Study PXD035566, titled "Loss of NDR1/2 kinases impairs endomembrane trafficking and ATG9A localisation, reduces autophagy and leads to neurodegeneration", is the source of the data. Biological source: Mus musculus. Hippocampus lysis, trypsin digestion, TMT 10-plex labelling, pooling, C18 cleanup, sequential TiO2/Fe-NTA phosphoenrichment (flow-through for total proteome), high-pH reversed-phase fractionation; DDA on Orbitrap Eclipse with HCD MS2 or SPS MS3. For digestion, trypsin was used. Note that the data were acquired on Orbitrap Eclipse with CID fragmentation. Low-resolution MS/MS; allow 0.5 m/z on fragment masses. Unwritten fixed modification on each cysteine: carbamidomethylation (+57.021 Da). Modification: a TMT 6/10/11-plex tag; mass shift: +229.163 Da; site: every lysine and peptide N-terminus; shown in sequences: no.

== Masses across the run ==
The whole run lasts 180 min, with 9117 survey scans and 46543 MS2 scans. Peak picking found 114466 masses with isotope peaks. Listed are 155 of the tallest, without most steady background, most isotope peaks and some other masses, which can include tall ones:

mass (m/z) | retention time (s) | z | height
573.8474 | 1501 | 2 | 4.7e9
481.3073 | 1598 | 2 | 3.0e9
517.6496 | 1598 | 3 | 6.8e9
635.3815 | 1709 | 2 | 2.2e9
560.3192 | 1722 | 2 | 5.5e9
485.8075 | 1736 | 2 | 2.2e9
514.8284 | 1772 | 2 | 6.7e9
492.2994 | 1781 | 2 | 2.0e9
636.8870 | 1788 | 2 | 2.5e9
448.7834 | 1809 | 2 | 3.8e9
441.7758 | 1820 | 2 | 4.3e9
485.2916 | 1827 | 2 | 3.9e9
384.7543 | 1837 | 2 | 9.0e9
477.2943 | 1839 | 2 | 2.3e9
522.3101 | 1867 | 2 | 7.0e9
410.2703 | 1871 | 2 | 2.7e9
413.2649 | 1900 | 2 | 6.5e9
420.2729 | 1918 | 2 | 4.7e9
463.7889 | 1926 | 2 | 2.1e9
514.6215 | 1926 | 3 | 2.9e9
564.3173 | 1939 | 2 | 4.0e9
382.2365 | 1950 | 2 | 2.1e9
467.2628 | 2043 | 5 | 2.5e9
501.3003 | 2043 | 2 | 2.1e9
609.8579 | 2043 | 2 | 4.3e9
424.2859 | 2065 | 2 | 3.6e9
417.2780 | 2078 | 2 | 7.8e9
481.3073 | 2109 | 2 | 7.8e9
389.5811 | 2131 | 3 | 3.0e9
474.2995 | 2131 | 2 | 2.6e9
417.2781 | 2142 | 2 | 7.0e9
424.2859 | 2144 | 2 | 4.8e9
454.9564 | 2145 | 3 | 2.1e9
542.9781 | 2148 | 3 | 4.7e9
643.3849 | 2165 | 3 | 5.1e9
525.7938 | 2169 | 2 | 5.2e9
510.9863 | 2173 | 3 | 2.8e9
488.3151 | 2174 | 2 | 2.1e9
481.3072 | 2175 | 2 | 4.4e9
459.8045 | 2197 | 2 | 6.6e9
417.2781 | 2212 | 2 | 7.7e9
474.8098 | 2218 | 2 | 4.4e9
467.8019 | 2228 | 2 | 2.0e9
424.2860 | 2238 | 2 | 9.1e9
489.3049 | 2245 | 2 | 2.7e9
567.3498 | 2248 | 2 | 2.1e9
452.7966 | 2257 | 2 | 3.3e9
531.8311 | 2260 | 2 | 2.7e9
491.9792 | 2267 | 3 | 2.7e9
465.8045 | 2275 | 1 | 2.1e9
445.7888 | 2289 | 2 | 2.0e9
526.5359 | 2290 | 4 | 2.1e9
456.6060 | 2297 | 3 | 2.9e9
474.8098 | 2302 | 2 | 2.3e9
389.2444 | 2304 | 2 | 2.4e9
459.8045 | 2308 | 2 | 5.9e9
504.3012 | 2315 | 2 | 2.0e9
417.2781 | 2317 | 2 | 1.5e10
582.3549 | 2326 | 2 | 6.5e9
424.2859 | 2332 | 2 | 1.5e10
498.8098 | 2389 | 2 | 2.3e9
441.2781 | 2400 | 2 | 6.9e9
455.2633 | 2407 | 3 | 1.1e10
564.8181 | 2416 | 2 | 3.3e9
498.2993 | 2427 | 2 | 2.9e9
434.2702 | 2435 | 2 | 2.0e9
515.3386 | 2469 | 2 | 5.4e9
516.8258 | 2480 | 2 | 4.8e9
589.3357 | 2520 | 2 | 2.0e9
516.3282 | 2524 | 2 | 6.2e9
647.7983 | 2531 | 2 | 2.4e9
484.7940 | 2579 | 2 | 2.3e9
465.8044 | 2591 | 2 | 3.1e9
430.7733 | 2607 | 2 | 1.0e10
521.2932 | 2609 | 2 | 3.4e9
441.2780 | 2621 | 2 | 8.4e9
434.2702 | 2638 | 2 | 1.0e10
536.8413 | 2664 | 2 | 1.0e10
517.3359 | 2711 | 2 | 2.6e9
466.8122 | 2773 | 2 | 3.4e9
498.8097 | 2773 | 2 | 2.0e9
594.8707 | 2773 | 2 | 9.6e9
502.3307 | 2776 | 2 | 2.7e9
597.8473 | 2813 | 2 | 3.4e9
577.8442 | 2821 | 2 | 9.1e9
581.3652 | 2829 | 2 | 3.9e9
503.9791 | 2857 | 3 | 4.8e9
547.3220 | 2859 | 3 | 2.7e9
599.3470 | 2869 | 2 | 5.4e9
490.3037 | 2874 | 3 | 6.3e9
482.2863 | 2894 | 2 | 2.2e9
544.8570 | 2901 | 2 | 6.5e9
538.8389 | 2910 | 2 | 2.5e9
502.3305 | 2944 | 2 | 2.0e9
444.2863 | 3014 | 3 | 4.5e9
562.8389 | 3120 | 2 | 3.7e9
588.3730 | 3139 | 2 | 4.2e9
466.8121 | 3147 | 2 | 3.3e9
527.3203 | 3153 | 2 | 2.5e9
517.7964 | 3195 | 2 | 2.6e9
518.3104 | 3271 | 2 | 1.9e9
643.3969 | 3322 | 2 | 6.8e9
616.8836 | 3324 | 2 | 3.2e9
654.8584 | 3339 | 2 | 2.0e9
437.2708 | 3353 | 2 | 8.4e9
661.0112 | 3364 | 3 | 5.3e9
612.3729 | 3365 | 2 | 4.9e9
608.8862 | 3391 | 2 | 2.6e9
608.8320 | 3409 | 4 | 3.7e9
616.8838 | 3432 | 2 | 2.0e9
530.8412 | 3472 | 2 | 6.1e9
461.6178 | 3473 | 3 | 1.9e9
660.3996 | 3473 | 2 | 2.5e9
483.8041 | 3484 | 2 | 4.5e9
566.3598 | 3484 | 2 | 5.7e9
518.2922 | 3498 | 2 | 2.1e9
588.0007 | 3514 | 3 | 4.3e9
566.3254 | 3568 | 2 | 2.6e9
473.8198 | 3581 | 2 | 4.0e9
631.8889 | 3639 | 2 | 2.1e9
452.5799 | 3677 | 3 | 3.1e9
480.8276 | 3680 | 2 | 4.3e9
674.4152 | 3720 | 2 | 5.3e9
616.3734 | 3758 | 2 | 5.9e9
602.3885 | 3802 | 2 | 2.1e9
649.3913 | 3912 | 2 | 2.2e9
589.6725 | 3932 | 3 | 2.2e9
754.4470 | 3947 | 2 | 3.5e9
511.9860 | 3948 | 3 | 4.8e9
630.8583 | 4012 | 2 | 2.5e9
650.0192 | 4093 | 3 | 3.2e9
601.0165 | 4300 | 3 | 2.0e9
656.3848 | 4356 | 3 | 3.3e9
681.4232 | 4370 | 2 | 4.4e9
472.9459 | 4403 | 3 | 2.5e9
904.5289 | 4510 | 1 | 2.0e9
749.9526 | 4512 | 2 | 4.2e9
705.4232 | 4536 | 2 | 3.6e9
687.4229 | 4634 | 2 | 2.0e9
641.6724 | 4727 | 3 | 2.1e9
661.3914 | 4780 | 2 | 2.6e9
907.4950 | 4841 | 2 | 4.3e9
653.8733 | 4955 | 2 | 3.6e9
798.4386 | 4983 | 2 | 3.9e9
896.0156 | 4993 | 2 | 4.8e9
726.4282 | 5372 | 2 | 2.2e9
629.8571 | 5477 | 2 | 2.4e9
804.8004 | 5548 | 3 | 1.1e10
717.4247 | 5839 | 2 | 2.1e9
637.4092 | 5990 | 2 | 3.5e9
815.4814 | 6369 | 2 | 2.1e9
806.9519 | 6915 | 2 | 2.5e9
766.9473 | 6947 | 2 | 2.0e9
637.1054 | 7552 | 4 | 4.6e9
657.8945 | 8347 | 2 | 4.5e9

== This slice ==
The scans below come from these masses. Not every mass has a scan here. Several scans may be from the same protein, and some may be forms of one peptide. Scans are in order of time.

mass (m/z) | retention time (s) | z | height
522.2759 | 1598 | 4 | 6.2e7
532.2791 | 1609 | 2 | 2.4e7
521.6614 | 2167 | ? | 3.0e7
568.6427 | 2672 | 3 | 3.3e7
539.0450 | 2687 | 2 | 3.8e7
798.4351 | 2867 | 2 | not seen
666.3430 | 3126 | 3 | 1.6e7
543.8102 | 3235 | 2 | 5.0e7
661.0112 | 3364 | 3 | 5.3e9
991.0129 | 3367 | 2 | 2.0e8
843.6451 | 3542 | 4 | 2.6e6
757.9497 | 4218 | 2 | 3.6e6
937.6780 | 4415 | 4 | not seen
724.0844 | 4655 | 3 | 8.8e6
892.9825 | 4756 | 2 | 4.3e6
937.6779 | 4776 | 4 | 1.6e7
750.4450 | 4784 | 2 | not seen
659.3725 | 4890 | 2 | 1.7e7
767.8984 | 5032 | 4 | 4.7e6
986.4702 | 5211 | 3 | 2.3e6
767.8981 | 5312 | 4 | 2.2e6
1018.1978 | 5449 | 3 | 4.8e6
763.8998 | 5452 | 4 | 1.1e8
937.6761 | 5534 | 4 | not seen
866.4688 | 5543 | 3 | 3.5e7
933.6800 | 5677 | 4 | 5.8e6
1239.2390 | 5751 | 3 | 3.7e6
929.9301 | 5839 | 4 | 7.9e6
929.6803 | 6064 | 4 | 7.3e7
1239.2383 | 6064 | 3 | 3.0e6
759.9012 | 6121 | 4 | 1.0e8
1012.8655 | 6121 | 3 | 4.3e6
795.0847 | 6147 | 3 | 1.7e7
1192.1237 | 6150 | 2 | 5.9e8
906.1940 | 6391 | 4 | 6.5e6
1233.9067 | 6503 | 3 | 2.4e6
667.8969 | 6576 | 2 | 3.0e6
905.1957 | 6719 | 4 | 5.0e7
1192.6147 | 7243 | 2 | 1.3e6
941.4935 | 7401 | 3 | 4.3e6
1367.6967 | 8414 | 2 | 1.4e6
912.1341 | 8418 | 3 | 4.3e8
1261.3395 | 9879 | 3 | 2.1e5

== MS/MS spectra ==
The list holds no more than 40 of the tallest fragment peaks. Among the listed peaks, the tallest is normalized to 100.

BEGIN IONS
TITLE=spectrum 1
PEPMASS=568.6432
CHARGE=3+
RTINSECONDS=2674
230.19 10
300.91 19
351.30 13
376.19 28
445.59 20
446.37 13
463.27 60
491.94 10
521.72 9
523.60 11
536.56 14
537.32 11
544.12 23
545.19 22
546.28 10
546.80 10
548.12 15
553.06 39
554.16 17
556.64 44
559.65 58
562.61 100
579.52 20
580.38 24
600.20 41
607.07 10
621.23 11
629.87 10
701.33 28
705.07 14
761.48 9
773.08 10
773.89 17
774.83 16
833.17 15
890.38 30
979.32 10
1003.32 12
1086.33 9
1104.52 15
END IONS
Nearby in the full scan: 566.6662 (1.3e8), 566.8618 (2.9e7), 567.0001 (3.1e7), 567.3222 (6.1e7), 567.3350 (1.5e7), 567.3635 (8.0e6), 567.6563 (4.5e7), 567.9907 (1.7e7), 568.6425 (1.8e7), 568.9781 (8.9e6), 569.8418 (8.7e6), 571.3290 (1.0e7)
Assignment: TDCVQGLTHSK, 98%
Peak annotations: {"y4++": 351.30, "y1": 376.19, "b6++": 445.59, "y2": 463.27, "b8++": 553.06, "precursor-H2O+++": 562.61, "y3": 600.20, "y9++": 629.87, "y4": 701.33, "b6": 890.38, "b7": 1003.32, "b8": 1104.52}

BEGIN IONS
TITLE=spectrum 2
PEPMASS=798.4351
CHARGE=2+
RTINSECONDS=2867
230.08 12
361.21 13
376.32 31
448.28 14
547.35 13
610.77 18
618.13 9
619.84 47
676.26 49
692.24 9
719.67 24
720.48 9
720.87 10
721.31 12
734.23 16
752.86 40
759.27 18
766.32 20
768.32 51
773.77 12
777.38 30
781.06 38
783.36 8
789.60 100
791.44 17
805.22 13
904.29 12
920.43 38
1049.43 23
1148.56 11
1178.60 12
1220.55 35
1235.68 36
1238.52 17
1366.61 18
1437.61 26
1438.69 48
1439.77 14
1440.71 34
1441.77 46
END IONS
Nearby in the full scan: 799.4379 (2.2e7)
Assignment: MSVEEVCRK, 99%
Peak annotations: {"b1": 361.21, "y1": 376.32, "b2": 448.28, "b3": 547.35, "b8++": 610.77, "b4": 676.26, "y3": 692.24, "a5": 777.38, "precursor-H2O++": 789.60, "y4": 791.44, "b5": 805.22, "b6": 904.29, "y5": 920.43, "y6": 1049.43, "y7": 1148.56, "b8": 1220.55, "y8": 1235.68}

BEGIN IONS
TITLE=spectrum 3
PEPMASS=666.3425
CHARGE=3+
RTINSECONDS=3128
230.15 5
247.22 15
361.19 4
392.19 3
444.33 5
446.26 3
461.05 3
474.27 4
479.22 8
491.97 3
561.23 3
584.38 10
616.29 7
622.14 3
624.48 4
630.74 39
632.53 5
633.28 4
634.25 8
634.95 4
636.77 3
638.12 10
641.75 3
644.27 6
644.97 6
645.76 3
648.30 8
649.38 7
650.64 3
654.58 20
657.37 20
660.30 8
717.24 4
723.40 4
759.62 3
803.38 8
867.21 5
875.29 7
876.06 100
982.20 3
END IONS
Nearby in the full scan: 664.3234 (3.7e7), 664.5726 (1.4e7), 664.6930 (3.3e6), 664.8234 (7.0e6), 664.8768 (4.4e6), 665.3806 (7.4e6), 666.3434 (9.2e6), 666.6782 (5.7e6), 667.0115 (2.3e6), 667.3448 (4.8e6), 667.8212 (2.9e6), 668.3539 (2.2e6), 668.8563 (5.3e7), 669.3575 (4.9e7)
Assignment: YNTDCVQGLTH(ox)SK, 25%
Peak annotations: {"y6++": 444.33, "y2-NH3": 446.26, "a2": 479.22, "b8++": 584.38, "y3": 616.29, "y9++": 638.12, "precursor-H2O+++": 660.30, "b4": 723.40}

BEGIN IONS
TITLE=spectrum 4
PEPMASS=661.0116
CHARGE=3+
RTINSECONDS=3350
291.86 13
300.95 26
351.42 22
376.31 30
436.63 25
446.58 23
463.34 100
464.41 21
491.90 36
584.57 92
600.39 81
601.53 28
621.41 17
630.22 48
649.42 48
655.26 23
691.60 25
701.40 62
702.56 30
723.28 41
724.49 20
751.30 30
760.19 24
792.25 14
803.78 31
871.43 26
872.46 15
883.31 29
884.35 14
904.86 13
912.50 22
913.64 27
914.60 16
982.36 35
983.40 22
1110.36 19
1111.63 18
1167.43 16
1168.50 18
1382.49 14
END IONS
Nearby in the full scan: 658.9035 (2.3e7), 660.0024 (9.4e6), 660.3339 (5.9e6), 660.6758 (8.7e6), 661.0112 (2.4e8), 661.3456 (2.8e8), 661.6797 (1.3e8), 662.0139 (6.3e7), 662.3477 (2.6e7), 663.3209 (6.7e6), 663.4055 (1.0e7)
Against scan 1, the neutral mass is about 277.11 Da heavier. Shared peaks include scan 1's y1, y2, y3, y4, y4++ and y9++. Shifted by that mass, divided by the ion's charge: that scan's b6 to 1167.43 (b8 here), b6++ to 584.57 (b8++ here), b8++ to 691.60 (b10++ here).
Assignment: YNTDCVQGLTHSK, 99%
Peak annotations: {"y3++": 300.95, "y4++": 351.42, "y1": 376.31, "y6++": 436.63, "y2": 463.34, "y2 M+1": 464.41, "b6++": 491.90, "b8++": 584.57, "y3": 600.39, "y3 M+1": 601.53, "y9++": 630.22, "precursor-H2O+++": 655.26, "b10++": 691.60, "y4": 701.40, "y4 M+1": 702.56, "b4": 723.28, "b11++": 760.19, "b12++": 803.78, "y6": 871.43, "y6 M+1": 872.46, "b5": 883.31, "b5 M+1": 884.35, "b6": 982.36, "b6 M+1": 983.40, "b7": 1110.36, "b8": 1167.43}

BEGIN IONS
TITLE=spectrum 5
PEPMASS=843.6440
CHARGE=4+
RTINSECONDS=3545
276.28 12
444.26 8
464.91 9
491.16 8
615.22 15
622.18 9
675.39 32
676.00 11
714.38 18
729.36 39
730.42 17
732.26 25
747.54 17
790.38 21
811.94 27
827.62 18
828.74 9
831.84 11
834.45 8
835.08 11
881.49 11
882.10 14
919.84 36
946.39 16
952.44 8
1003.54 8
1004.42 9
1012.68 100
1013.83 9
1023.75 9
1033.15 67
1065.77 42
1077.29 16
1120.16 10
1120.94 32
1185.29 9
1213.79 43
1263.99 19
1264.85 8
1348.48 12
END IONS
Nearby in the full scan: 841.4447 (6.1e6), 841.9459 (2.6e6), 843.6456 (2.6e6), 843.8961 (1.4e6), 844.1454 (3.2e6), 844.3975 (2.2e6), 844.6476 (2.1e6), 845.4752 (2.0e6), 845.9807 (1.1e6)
Assignment: VDNSSLTGESEPQTRSPDCTHDNPLETR, 99%
Peak annotations: {"b2": 444.26, "y8++": 491.16, "y5": 615.22, "y17+++": 675.39, "y6": 729.36, "y6 M+1": 730.42, "b5": 732.26, "y19+++": 747.54, "y20+++": 790.38, "b23+++": 919.84, "b7": 946.39, "b8 or y17-H2O++": 1003.54, "y17++": 1012.68, "b26+++": 1033.15, "b18++": 1065.77, "y18++": 1077.29, "y19++": 1120.94, "y20++": 1185.29, "y21++": 1213.79, "y22++": 1263.99, "b11": 1348.48}

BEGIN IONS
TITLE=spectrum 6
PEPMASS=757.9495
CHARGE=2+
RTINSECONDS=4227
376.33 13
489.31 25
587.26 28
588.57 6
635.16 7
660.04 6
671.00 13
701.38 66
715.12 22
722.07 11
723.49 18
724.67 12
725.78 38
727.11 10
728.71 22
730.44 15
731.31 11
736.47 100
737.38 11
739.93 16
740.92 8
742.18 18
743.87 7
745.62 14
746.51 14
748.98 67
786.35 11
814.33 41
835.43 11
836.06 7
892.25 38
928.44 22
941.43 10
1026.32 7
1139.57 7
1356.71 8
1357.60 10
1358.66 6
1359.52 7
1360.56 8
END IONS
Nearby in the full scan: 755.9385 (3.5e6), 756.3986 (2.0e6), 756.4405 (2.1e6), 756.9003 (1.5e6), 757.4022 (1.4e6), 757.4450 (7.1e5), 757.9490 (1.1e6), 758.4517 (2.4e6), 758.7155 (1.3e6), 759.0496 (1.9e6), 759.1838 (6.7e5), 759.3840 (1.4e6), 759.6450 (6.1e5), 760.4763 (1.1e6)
Assignment: GGQDNIP(ox)VLK, 75%
Peak annotations: {"y1": 376.33, "y2": 489.31, "b4": 587.26, "y3": 588.57, "y4": 701.38, "precursor-H2O++": 748.98, "a6": 786.35, "b6 or y5": 814.33, "y6": 928.44, "b8": 1026.32, "b9": 1139.57}

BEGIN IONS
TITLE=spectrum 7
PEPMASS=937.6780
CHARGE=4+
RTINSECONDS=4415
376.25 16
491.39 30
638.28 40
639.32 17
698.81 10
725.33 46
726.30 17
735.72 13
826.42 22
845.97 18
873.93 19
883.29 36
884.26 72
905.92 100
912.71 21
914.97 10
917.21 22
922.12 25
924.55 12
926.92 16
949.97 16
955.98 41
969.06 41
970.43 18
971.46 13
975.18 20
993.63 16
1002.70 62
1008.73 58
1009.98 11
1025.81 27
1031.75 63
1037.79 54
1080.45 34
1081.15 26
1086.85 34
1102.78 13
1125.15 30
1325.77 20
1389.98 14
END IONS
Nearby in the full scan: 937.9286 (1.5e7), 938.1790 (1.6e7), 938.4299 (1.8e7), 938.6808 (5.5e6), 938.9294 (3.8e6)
Assignment: MTVAHM(ox)W(diox)FDNQIHEADTTEDQSGTSFDK, 20% / M(ox)TVAHMW(diox)FDNQIHEADTTEDQSGTSFDK, 10%
Peak annotations (top candidate): {"y1": 376.25, "y2": 491.39, "y3": 638.28, "y3 M+1": 639.32, "b9++": 698.81, "y4": 725.33, "y4 M+1": 726.30, "y5": 826.42, "b19+++": 845.97, "y6": 883.29, "b20+++": 884.26, "b21+++": 926.92, "b22+++": 955.98, "y7": 970.43, "y7 M+1": 971.46, "b25+++": 1037.79, "y8-H2O or b26-H2O+++": 1080.45, "b26+++": 1086.85, "b16++": 1102.78, "b27+++": 1125.15, "b20++": 1325.77, "b21++": 1389.98}

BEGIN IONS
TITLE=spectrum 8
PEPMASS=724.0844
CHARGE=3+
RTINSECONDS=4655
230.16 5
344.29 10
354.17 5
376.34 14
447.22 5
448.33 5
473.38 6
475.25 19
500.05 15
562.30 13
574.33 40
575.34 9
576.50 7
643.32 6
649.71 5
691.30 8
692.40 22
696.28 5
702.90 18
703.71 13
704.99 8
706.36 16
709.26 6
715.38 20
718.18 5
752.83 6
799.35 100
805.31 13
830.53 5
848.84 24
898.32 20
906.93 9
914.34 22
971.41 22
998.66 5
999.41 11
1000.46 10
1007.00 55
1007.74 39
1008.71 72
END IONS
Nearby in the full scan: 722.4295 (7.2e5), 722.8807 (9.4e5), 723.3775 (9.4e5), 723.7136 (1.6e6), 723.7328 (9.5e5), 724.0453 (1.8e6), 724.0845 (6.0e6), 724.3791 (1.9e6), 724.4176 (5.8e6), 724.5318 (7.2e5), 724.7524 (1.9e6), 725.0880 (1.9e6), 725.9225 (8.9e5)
Assignment: NMVPQQALVIREGEK, 99%
Peak annotations: {"b1": 344.29, "y7+++": 354.17, "y1": 376.34, "a2": 447.22, "b2": 475.25, "b7++": 500.05, "y3": 562.30, "b3": 574.33, "b3 M+1": 575.34, "a4": 643.32, "y4": 691.30, "precursor-H2O+++": 718.18, "b5 or y12++": 799.35, "b12++": 805.31, "y5-NH3": 830.53, "y13++": 848.84, "b14++": 898.32, "y14++": 914.34, "b7": 998.66}

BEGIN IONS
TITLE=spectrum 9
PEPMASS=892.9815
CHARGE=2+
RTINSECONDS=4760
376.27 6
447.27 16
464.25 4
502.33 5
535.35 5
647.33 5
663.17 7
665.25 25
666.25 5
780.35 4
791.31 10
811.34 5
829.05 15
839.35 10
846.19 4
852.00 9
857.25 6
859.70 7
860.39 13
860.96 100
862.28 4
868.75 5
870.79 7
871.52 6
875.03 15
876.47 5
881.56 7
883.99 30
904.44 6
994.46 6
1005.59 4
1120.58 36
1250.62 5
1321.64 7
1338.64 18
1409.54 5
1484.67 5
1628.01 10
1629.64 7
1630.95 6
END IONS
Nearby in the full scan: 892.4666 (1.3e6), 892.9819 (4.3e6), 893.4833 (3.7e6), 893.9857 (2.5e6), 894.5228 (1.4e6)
Assignment: none found

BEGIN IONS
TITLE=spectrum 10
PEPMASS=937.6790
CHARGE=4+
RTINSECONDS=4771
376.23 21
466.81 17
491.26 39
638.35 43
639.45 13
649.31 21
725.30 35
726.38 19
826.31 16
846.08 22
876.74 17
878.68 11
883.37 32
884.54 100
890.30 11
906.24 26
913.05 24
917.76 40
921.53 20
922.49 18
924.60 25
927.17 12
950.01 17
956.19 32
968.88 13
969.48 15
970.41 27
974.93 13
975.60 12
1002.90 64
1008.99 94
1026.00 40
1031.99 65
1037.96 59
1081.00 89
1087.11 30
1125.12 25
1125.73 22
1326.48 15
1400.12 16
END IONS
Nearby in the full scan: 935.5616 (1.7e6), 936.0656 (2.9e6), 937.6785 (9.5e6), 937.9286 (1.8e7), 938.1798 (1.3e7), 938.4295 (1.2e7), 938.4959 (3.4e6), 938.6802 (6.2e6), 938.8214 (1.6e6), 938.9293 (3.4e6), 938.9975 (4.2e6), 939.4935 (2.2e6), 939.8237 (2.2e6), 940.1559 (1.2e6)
Assignment: MTVAHM(diox)W(ox)FDNQIHEADTTEDQSGTSFDK, 20% / M(ox)TVAHMW(diox)FDNQIHEADTTEDQSGTSFDK, 10%
Peak annotations (top candidate): {"y1": 376.23, "b6++": 466.81, "y2": 491.26, "y3": 638.35, "y3 M+1": 639.45, "y4": 725.30, "y4 M+1": 726.38, "y5": 826.31, "y6": 883.37, "y15-H2O++": 921.53, "y7": 970.41, "b23+++": 974.93, "b27+++": 1125.12}

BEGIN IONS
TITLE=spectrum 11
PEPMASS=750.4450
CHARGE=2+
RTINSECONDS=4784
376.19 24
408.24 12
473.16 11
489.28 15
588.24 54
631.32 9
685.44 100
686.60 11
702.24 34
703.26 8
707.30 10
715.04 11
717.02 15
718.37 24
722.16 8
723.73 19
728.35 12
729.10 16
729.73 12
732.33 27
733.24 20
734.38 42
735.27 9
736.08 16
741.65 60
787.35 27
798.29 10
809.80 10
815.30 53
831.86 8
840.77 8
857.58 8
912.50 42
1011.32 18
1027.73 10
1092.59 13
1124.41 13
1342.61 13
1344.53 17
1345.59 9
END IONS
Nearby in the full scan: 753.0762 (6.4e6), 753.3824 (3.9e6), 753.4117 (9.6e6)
Assignment: GGQ(deam)DNIPVLK, 95%
Peak annotations: {"y1": 376.19, "b3": 473.16, "y2": 489.28, "b4": 588.24, "y4": 685.44, "y4 M+1": 686.60, "b5": 702.24, "b5 M+1": 703.26, "precursor-H2O++": 741.65, "a6": 787.35, "b6-NH3": 798.29, "b6": 815.30, "y6": 912.50, "b8": 1011.32, "b9": 1124.41}

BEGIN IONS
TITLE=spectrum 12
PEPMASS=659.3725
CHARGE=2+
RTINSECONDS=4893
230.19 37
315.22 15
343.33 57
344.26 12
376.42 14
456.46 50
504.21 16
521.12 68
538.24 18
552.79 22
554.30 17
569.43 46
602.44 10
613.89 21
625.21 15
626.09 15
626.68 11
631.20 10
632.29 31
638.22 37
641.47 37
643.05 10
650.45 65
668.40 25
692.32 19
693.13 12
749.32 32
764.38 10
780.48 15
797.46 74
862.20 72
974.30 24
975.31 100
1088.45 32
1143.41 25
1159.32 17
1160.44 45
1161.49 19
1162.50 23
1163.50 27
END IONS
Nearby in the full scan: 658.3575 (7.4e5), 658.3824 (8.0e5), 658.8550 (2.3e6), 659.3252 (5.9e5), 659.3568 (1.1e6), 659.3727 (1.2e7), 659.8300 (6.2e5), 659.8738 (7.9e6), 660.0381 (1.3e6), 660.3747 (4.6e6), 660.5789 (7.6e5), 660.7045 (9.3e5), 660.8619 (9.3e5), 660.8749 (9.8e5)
Assignment: LIIVEGCQ(deam)R, 98%
Peak annotations: {"a1": 315.22, "b1": 343.33, "b2": 456.46, "y4-NH3": 504.21, "y4": 521.12, "b3": 569.43, "precursor-H2O++": 650.45, "b4": 668.40, "y6": 749.32, "b5": 797.46, "y7": 862.20, "y8": 975.31, "b8": 1143.41}

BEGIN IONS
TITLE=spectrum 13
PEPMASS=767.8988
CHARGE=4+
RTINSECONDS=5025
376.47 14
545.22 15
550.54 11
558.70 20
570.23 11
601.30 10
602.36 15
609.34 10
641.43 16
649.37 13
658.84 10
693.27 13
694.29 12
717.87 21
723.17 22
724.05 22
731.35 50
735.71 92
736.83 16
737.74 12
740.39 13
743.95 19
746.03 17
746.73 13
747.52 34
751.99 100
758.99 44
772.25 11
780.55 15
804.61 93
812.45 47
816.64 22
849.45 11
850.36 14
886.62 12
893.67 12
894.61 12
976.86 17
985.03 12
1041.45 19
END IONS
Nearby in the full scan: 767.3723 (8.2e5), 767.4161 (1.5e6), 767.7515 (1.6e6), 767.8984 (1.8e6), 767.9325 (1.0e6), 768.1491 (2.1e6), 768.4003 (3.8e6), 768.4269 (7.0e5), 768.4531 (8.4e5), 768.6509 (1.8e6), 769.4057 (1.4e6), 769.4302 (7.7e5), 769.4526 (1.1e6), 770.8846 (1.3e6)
Assignment: YQLSIH(ox)ETEDPNDNRYLLVM(ox)K, 50%
Peak annotations: {"y1": 376.47, "b7++": 558.70, "b8++": 609.34, "y8++": 641.43, "b10++": 731.35, "y4": 735.71, "y4 M+1": 736.83, "y16+++": 746.03, "y11++": 804.61, "y18+++": 812.45, "b18+++ or b5-H2O": 816.64, "y19+++": 850.36, "y14++": 976.86, "y15++": 1041.45}

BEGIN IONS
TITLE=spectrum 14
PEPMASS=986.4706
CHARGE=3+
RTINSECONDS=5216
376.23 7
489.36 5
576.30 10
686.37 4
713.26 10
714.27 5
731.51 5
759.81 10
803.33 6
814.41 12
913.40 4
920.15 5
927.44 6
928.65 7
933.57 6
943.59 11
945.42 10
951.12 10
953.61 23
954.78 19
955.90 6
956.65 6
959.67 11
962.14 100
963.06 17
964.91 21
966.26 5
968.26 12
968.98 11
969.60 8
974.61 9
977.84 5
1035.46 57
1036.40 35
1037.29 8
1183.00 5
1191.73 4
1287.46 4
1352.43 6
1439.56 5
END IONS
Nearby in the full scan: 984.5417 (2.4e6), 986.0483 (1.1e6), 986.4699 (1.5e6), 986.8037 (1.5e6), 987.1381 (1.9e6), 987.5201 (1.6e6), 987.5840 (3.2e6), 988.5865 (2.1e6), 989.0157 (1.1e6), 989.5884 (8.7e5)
Assignment: EQCICDPGYSGPNCYLTHSLK, 99%
Peak annotations: {"y1": 376.23, "y2": 489.36, "y3": 576.30, "y4": 713.26, "y4 M+1": 714.27, "y10++": 731.51, "y11++": 759.81, "y12++": 803.33, "y5": 814.41, "y14++": 913.40, "y6": 927.44, "y15++": 962.14, "b6": 1035.46, "b6 M+1": 1036.40, "b18++": 1191.73, "b9": 1352.43, "b10": 1439.56}

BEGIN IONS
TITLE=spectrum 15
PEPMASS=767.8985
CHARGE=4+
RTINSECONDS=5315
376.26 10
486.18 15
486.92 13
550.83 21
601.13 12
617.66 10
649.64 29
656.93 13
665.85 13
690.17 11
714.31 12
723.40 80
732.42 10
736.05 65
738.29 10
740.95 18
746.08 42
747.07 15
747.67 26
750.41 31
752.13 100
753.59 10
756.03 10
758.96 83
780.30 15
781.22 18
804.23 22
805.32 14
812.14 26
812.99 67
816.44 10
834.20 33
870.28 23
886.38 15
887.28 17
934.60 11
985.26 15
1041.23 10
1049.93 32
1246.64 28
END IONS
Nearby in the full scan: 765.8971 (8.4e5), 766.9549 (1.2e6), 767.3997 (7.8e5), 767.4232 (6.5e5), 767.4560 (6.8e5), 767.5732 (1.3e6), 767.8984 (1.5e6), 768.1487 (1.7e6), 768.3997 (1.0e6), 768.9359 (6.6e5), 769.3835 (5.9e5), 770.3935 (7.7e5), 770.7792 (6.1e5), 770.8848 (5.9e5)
Assignment: YQLSIHETEDP(ox)NDNRYLLVM(ox)K, 50%
Peak annotations: {"y1": 376.26, "b6++": 486.18, "b7++": 550.83, "b9++": 665.85, "b10-H2O++": 714.31, "b10++": 723.40, "y16+++": 746.08, "y10++": 756.03, "b11++": 780.30, "b5-H2O or b18+++": 816.44, "y12++": 870.28, "y13++": 934.60, "y14++": 985.26, "y15++": 1049.93}

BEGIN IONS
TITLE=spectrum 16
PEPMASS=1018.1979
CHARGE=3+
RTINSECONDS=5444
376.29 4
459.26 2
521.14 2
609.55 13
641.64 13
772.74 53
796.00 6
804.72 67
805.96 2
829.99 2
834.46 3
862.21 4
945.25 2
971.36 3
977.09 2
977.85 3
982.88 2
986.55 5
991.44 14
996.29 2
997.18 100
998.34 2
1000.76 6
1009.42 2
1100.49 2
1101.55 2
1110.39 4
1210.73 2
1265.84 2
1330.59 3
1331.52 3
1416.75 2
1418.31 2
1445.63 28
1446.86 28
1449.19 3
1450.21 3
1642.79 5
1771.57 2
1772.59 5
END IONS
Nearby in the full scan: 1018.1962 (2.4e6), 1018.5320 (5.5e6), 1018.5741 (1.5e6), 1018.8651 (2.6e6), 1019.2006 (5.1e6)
Assignment: YQLSIHETEDPNDNRYLLVM(ox)K, 90%
Peak annotations: {"y1": 376.29, "b2": 521.14, "y8++": 641.64, "y11++": 804.72, "b5": 834.46, "y12++": 862.21, "b6": 971.36, "y14++": 977.09, "b7": 1100.49, "b7 M+1": 1101.55, "y16++": 1110.39, "b19++": 1265.84, "b10": 1445.63, "b13": 1771.57}

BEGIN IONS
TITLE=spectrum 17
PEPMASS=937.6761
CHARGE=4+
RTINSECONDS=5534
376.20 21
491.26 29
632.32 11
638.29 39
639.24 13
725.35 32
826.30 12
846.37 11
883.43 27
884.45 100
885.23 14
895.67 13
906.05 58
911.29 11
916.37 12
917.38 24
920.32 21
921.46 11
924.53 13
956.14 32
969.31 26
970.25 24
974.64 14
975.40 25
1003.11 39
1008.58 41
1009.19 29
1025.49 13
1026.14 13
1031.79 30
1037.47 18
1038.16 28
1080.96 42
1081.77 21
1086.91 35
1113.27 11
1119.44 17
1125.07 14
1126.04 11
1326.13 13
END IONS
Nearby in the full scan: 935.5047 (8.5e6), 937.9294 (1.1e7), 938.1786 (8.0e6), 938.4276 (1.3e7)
Assignment: MTVAHM(ox)W(diox)FDNQIHEADTTEDQSGTSFDK, 25%
Peak annotations: {"y1": 376.20, "y2": 491.26, "b4": 632.32, "y3": 638.29, "y3 M+1": 639.24, "y4": 725.35, "y5": 826.30, "y6": 883.43, "b20+++": 884.45, "b6": 916.37, "b22+++": 956.14, "b24+++": 1008.58, "b25+++": 1037.47, "b26+++": 1086.91, "y18++": 1119.44, "b27+++": 1125.07}

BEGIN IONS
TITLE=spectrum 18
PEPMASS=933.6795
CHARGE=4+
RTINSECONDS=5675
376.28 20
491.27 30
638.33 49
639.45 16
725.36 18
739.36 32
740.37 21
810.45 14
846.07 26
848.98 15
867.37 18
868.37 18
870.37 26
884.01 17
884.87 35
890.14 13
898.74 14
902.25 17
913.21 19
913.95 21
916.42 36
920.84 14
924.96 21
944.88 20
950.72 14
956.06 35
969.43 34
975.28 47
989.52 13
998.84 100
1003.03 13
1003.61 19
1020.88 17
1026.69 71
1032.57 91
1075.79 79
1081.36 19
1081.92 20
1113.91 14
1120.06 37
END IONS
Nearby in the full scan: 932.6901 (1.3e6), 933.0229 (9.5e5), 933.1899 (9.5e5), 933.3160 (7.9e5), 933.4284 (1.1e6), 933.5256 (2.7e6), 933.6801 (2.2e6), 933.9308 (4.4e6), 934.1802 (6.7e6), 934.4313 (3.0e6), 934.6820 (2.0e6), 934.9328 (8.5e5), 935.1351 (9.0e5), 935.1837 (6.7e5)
Assignment: M(ox)TVAHMW(ox)FDNQIHEADTTEDQSGTSFDK, 15% / MTVAHM(ox)W(ox)FDNQIHEADTTEDQSGTSFDK, 10% / M(ox)TVAHM(ox)WFDNQIHEADTTEDQSGTSFDK, 10%
Peak annotations (top candidate): {"y1": 376.28, "y2": 491.27, "y3": 638.33, "y3 M+1": 639.45, "y4": 725.36, "b6": 916.42, "b22+++": 950.72, "b23+++": 969.43, "y16++": 998.84, "b26+++ or y8-NH3": 1081.36}

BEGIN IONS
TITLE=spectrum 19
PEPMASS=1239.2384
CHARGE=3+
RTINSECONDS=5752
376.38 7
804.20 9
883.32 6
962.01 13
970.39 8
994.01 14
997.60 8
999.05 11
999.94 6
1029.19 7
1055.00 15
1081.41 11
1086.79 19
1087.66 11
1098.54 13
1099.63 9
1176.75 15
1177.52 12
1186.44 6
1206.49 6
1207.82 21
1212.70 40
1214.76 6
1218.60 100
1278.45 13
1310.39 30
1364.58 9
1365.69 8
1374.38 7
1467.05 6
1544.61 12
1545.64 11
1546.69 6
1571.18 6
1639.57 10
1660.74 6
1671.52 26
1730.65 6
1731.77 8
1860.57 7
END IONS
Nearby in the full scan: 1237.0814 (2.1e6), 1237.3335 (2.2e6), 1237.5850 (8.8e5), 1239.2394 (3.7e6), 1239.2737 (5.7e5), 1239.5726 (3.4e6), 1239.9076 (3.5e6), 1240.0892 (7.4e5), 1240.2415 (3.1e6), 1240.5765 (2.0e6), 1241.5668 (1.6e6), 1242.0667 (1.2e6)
Assignment: MTVAHM(ox)WFDNQIHEADTTEDQSGTSFDK, 50% / M(ox)TVAHMWFDNQIHEADTTEDQSGTSFDK, 40%
Peak annotations (top candidate): {"y1": 376.38, "b11++": 804.20, "y6": 883.32, "y7": 970.39, "y16++": 999.05, "b15++": 1029.19, "y8-NH3": 1081.41, "b16++": 1086.79, "y8": 1098.54, "y8 M+1": 1099.63, "y19++": 1176.75, "b9": 1364.58, "b9 M+1": 1365.69, "y12": 1544.61, "y12 M+1": 1545.64, "y14": 1730.65, "y14 M+1": 1731.77}

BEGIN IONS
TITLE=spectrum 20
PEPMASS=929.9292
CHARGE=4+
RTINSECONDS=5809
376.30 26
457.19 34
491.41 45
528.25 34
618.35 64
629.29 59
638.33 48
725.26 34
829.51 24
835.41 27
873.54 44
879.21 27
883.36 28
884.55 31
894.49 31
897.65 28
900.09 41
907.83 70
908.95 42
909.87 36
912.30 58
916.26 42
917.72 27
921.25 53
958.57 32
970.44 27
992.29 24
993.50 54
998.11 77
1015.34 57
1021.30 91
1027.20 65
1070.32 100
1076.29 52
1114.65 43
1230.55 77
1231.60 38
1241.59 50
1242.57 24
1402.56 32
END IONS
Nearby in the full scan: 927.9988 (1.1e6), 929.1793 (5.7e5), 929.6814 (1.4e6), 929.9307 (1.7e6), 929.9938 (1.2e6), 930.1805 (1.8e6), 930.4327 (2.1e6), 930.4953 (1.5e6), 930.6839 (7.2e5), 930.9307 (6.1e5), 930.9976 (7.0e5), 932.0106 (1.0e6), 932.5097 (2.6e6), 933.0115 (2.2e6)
Assignment: M(ox)TVAHMWFDNQIHEADTTEDQSGTSFDK picked at isotope +1, 75%
Peak annotations: {"y1": 376.30, "y2": 491.41, "y3": 638.33, "y4": 725.26, "b19+++": 835.41, "b20+++": 873.54, "y6": 883.36, "b6 or b21+++": 916.26, "y7": 970.44, "b14++": 993.50}

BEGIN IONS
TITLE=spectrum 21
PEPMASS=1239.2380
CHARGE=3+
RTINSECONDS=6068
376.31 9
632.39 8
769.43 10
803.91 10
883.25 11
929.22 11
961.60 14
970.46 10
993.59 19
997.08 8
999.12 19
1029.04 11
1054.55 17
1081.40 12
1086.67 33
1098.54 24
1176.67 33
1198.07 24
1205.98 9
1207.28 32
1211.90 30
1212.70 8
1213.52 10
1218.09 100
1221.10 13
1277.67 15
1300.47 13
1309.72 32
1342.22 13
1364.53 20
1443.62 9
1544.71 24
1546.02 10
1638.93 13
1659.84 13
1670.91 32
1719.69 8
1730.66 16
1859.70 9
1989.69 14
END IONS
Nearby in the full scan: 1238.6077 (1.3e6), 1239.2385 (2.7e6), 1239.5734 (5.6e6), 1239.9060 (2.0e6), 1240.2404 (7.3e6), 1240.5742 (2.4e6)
Assignment: MTVAHM(ox)WFDNQIHEADTTEDQSGTSFDK, 98%
Peak annotations: {"y1": 376.31, "b4": 632.39, "b5": 769.43, "b11++": 803.91, "y6": 883.25, "b13++": 929.22, "y7": 970.46, "b14++": 993.59, "y16++": 999.12, "b15++ or y24+++": 1029.04, "y8-NH3": 1081.40, "b16++": 1086.67, "y8": 1098.54, "y19++": 1176.67, "y9": 1213.52, "b20-H2O++": 1300.47, "b20++": 1309.72, "b9": 1364.53, "y11": 1443.62, "y12": 1544.71, "y13": 1659.84, "b27++": 1670.91, "b12": 1719.69, "y14": 1730.66, "y15": 1859.70}

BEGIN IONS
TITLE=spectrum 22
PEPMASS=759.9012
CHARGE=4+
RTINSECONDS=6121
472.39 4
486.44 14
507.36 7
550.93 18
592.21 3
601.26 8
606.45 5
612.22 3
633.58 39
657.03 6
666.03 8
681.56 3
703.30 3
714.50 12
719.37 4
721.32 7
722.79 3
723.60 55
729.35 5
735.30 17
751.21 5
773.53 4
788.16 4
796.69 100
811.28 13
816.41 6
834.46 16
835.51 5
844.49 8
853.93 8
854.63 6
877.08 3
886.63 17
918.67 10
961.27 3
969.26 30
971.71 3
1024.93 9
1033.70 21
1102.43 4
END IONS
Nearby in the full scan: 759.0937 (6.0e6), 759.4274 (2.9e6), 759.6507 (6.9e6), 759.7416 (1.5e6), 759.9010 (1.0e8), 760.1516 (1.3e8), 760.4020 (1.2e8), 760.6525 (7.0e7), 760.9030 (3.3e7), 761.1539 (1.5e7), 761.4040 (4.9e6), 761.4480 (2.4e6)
Relative to scan 16, the neutral mass is about 16.00 Da lighter. The peaks in common include that scan's b5 and b6. Shifted by that mass, divided by the ion's charge: that scan's y8++ to 633.58, y11++ to 796.69, y12++ to 853.93, y14++ to 969.26.
Assignment: YQLSIHETEDPNDNRYLLVMK, 99%
Peak annotations: {"b6++": 486.44, "y2": 507.36, "b7++": 550.93, "y8++": 633.58, "b9++": 666.03, "b4-H2O": 703.30, "b10-H2O++": 714.50, "y4": 719.37, "b4": 721.32, "b10++": 723.60, "y16+++": 735.30, "y11++": 796.69, "b18+++": 811.28, "b5-H2O": 816.41, "b5": 834.46, "b5 M+1": 835.51, "y12++": 853.93, "b13++": 886.63, "y13++": 918.67, "y14++": 969.26, "b6": 971.71, "y15++": 1033.70}

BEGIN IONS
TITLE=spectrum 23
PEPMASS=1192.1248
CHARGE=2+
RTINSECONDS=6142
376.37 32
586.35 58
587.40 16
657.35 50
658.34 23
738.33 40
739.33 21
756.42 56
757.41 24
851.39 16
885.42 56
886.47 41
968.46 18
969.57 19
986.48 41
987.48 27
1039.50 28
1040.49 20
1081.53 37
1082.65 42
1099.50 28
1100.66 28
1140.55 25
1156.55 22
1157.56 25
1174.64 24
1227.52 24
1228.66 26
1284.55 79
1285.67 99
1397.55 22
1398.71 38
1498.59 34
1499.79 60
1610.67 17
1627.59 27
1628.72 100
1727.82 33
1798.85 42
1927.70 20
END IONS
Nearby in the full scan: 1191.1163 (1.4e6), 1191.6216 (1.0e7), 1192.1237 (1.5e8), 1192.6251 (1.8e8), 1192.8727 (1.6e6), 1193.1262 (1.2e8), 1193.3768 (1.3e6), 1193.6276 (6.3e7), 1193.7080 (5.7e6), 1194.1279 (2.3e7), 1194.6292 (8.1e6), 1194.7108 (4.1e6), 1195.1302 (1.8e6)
Assignment: NLEAVETLGSTSTICSDK, 99%
Peak annotations: {"y1": 376.37, "b3": 586.35, "b3 M+1": 587.40, "b4": 657.35, "b4 M+1": 658.34, "y4": 738.33, "b5": 756.42, "b5 M+1": 757.41, "y5": 851.39, "b6": 885.42, "b7-H2O": 968.46, "b7-NH3": 969.57, "b7": 986.48, "b7 M+1": 987.48, "y7": 1039.50, "y7 M+1": 1040.49, "b8-H2O": 1081.53, "b8-NH3": 1082.65, "b8": 1099.50, "y8": 1140.55, "b9": 1156.55, "y9": 1227.52, "y10": 1284.55, "y11": 1397.55, "y12": 1498.59, "y13-NH3": 1610.67, "y13": 1627.59}

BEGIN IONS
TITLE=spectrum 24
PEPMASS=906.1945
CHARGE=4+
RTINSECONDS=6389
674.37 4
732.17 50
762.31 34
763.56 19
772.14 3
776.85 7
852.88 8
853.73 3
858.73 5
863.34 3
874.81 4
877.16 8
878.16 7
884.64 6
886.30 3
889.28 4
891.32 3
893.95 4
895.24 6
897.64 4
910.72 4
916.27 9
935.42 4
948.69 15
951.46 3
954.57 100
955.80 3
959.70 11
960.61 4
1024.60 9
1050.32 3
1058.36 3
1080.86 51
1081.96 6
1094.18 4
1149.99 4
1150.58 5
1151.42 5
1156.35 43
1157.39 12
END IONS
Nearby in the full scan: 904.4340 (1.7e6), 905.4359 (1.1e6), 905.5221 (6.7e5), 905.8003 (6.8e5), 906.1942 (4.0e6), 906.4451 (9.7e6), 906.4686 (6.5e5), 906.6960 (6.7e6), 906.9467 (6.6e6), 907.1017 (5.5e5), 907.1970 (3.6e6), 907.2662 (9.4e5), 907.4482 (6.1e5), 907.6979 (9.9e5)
Assignment: LNW(kyn)DDRTVNDLEDSYGQQWTYEQRK, 35%
Peak annotations: {"b10++": 732.17, "b4": 762.31, "b12++": 852.88, "y20+++": 916.27, "y13++": 959.70, "y15++": 1080.86}

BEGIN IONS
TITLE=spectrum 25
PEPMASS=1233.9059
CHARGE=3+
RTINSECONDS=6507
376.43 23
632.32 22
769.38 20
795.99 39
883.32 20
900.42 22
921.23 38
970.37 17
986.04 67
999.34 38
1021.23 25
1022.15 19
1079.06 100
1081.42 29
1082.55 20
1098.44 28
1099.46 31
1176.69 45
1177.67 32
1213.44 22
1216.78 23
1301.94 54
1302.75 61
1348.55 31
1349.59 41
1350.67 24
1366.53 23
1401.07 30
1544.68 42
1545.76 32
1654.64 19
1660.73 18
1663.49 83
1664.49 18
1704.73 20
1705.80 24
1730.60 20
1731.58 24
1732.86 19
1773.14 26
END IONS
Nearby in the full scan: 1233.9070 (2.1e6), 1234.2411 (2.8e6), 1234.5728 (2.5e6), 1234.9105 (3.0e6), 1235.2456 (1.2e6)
Against scan 21, this peptide measures about 16.00 Da lighter. Recurring here: scan 21's y6, y7, y8, y9, y12, y14, y16++ and y19++. Moved by the same mass, divided by the ion's charge: scan 21's b9 to 1348.55, b11++ to 795.99, b13++ to 921.23, b20++ to 1301.94.
Assignment: MTVAHMWFDNQIHEADTTEDQSGTSFDK, 99%
Peak annotations: {"y1 or b5-H2O++": 376.43, "b4": 632.32, "b5": 769.38, "b11++": 795.99, "y6": 883.32, "b6": 900.42, "b13++": 921.23, "y7": 970.37, "y16++": 999.34, "b15++": 1021.23, "y8-NH3": 1081.42, "y8-NH3 M+1": 1082.55, "y8": 1098.44, "y19++": 1176.69, "y9": 1213.44, "b20++": 1301.94, "b9": 1348.55, "y22++": 1401.07, "y12": 1544.68, "y12 M+1": 1545.76, "y14": 1730.60, "y14 M+1": 1731.58}

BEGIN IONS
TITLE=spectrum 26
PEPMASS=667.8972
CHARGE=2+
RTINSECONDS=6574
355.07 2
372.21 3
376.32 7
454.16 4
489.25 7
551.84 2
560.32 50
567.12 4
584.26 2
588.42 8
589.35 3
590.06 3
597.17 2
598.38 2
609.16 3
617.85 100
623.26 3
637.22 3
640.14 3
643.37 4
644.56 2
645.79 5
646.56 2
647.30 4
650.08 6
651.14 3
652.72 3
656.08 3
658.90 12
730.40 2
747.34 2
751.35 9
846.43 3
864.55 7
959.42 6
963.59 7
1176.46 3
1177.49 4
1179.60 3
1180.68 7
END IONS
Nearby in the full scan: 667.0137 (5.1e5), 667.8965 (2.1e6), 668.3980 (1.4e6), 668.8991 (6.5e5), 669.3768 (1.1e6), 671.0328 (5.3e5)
Assignment: no confident match

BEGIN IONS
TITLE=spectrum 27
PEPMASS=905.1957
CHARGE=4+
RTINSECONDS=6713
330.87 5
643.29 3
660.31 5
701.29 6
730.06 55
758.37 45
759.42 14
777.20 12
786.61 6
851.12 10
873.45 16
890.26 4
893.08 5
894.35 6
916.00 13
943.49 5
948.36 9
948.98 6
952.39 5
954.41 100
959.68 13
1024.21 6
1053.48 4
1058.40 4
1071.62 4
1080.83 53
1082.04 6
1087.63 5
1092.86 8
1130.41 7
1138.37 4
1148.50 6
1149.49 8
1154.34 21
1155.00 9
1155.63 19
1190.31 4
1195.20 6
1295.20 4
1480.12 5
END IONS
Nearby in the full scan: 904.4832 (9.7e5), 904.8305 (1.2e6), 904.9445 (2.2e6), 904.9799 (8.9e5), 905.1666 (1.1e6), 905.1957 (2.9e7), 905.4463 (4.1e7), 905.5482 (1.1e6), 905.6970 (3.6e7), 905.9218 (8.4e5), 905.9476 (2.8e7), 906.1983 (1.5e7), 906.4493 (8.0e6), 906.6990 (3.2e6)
Assignment: LNWDDRTVNDLEDSYGQQWTYEQRK, 99%
Peak annotations: {"y3++": 330.87, "y3": 660.31, "b10++": 730.06, "b4": 758.37, "b4 M+1": 759.42, "y10++": 777.20, "b11++": 786.61, "b12++": 851.12, "b5": 873.45, "y12-H2O++": 893.08, "y20+++": 916.00, "y21-H2O+++": 948.36, "y21+++": 954.41, "y13++": 959.68, "y14++": 1024.21, "y6": 1053.48, "y15-H2O++": 1071.62, "y15++": 1080.83, "b7": 1130.41, "y16++": 1138.37, "b18++": 1190.31, "y17++": 1195.20, "y19++": 1295.20}

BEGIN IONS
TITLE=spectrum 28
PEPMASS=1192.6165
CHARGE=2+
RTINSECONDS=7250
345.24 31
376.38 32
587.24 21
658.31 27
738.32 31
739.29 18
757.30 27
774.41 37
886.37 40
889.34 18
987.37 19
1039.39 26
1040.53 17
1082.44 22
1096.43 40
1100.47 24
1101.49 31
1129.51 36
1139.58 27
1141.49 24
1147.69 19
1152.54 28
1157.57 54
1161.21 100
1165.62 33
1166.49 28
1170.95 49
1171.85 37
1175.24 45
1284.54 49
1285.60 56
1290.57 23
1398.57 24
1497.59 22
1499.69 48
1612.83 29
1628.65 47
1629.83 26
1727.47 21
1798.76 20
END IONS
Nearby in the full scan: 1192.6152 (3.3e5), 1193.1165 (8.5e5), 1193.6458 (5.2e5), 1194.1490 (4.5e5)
Against scan 23, the neutral mass is about 0.98 Da heavier. The peaks in common include scan 23's y1, y4, y7 and y10.
Assignment: N(deam)LEAVETLGSTSTICSDK, 98%
Peak annotations: {"b1": 345.24, "y1": 376.38, "b3": 587.24, "b4": 658.31, "y4": 738.32, "b5": 757.30, "b6": 886.37, "b7": 987.37, "y7": 1039.39, "y7 M+1": 1040.53, "b8-H2O": 1082.44, "b8": 1100.47, "b9-H2O": 1139.58, "b9": 1157.57, "y10": 1284.54}

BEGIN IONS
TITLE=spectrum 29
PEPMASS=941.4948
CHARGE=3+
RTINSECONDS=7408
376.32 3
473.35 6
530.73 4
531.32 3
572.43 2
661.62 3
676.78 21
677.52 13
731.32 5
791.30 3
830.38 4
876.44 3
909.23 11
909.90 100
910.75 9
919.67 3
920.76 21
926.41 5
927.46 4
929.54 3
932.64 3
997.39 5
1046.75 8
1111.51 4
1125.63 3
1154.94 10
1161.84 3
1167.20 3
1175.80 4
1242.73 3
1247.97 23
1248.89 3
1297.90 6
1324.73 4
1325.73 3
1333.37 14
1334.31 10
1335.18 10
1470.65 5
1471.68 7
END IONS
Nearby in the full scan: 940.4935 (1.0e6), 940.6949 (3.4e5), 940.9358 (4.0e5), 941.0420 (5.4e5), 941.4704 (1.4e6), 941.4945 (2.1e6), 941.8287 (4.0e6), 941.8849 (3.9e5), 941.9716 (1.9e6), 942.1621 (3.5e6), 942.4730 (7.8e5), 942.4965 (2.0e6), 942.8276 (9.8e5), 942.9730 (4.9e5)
Assignment: VWSEVNQAVLDYENRESTPK, 99%
Peak annotations: {"y1": 376.32, "y2": 473.35, "y7++": 530.73, "y9++": 676.78, "b4": 731.32, "b5": 830.38, "b6-H2O": 926.41, "y6-NH3": 929.54, "y16++": 1046.75, "y18++": 1154.94, "b18++": 1175.80, "b9": 1242.73, "y19++": 1247.97, "b11": 1470.65}

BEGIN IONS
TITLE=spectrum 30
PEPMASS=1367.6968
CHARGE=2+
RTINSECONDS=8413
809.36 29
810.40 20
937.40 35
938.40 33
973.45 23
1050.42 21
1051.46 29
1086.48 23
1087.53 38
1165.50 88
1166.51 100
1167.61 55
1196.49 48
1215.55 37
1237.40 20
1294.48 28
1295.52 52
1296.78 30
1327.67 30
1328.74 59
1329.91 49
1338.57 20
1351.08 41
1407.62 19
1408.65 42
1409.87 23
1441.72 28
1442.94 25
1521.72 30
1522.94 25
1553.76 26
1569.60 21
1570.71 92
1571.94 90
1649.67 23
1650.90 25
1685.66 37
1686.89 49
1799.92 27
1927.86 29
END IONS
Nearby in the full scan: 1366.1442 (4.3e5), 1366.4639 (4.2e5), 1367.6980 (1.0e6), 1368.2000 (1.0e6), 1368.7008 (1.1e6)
Assignment: DFTSEQIDEILQNHTEIVFAR, 90%
Peak annotations: {"b5": 809.36, "b6": 937.40, "b7": 1050.42, "y9": 1086.48, "b8": 1165.50, "b9": 1294.48, "y11": 1327.67, "b10": 1407.62}

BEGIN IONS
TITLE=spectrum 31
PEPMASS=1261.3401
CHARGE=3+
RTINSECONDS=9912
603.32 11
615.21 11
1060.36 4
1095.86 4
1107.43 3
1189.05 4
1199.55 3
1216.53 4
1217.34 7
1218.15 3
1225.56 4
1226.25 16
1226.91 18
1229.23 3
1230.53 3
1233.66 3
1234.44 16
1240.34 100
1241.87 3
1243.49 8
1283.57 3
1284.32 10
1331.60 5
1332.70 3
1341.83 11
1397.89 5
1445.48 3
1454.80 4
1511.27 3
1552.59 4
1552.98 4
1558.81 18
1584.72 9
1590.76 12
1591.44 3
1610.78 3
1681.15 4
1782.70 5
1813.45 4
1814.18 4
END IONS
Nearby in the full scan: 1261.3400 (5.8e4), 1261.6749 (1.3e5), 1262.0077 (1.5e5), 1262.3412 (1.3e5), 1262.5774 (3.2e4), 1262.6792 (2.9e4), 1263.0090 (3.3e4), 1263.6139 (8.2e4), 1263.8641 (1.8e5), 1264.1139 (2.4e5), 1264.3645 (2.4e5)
Assignment: QAADM(ox)ILLDDNFASIVTGVEEGRLIFDNLK, 90%
Peak annotations: {"y3": 603.32, "b4": 615.21, "y17++": 1060.36, "y18++": 1095.86, "b9-NH3": 1199.55, "b9": 1216.53, "y20++": 1226.25, "y21++": 1283.57, "b10": 1331.60, "b10 M+1": 1332.70, "y23++": 1397.89, "y26++": 1584.72, "b27++": 1590.76}

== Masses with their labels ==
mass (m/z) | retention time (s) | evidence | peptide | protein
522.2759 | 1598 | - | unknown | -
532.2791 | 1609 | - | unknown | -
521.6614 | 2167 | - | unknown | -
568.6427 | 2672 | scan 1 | TDCVQGLTHSK | Atp1a3
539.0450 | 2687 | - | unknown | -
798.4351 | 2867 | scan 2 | MSVEEVCRK | Atp1a3
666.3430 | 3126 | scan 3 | YNTDCVQGLTH(ox)SK (only a guess) | Atp1a3, if the peptide is right
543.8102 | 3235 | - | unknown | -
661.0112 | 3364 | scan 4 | YNTDCVQGLTHSK | Atp1a3
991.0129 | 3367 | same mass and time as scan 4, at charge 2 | YNTDCVQGLTHSK | Atp1a3
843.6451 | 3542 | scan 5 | VDNSSLTGESEPQTRSPDCTHDNPLETR | Atp1a3
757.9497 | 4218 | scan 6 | GGQDNIP(ox)VLK (uncertain) | Atp1a3, if the peptide is right
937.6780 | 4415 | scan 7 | MTVAHM(ox)W(diox)FDNQIHEADTTEDQSGTSFDK (only a guess) | Atp1a3, if the peptide is right
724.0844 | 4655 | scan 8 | NMVPQQALVIREGEK | Atp1a3 (or a close relative)
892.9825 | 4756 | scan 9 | unknown | -
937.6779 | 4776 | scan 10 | MTVAHM(diox)W(ox)FDNQIHEADTTEDQSGTSFDK (only a guess) | Atp1a3, if the peptide is right
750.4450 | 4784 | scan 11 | GGQ(deam)DNIPVLK | Atp1a3
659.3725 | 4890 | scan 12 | LIIVEGCQ(deam)R | Atp1a3 (or a close relative)
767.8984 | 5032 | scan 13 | YQLSIH(ox)ETEDPNDNRYLLVM(ox)K (only a guess) | Atp1a3, if the peptide is right
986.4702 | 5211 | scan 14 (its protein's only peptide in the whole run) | EQCICDPGYSGPNCYLTHSLK | Reln (rests on one peptide)
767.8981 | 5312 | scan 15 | YQLSIHETEDP(ox)NDNRYLLVM(ox)K (uncertain) | Atp1a3, if the peptide is right
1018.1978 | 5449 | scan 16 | YQLSIHETEDPNDNRYLLVM(ox)K | Atp1a3
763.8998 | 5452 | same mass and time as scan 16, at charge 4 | YQLSIHETEDPNDNRYLLVM(ox)K | Atp1a3
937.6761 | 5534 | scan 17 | MTVAHM(ox)W(diox)FDNQIHEADTTEDQSGTSFDK (only a guess) | Atp1a3, if the peptide is right
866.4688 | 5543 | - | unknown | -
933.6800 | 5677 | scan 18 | M(ox)TVAHMW(ox)FDNQIHEADTTEDQSGTSFDK (only a guess) | Atp1a3, if the peptide is right
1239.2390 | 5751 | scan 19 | MTVAHM(ox)WFDNQIHEADTTEDQSGTSFDK (site uncertain) | Atp1a3
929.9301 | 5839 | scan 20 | M(ox)TVAHMWFDNQIHEADTTEDQSGTSFDK picked at isotope +1 (uncertain) | Atp1a3, if the peptide is right
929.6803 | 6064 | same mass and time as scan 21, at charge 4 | MTVAHM(ox)WFDNQIHEADTTEDQSGTSFDK | Atp1a3
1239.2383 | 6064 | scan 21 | MTVAHM(ox)WFDNQIHEADTTEDQSGTSFDK | Atp1a3
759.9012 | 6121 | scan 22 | YQLSIHETEDPNDNRYLLVMK | Atp1a3
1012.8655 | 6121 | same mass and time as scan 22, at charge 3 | YQLSIHETEDPNDNRYLLVMK | Atp1a3
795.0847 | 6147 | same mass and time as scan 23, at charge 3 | NLEAVETLGSTSTICSDK | Atp1a3 (or a close relative)
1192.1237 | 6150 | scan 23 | NLEAVETLGSTSTICSDK | Atp1a3 (or a close relative)
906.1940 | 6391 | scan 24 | LNW(kyn)DDRTVNDLEDSYGQQWTYEQRK (only a guess) | Atp1a3, if the peptide is right
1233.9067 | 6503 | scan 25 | MTVAHMWFDNQIHEADTTEDQSGTSFDK | Atp1a3
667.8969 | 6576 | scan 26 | unknown | -
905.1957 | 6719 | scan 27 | LNWDDRTVNDLEDSYGQQWTYEQRK | Atp1a3
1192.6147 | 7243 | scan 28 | N(deam)LEAVETLGSTSTICSDK | Atp1a3 (or a close relative)
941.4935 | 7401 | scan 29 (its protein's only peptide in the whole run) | VWSEVNQAVLDYENRESTPK | Gid8 (rests on one peptide)
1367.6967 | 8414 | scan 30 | DFTSEQIDEILQNHTEIVFAR | Atp1a3
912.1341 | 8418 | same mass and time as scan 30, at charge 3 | DFTSEQIDEILQNHTEIVFAR | Atp1a3
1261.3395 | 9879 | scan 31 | QAADM(ox)ILLDDNFASIVTGVEEGRLIFDNLK | Atp1a3 (or a close relative)

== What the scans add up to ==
- Scans 1, 2, 4, 5, 8, 11, 12, 16, 19, 21, 22, 23, 25, 27, 28, 30 and 31: 13 peptides of Sodium/potassium-transporting ATPase subunit alpha-3 (Atp1a3, Q6PIC6). These scans cover residues 36-57, 153-167, 203-230, 350-367, 376-403, 425-434, 478-498, 662-682, 689-697, 734-763 and 878-902 of its 1013 residues. 4 of the peptides could also come from a close relative. Scans 3, 6, 7, 10, 13, 15, 17, 18, 20 and 24 may belong here too.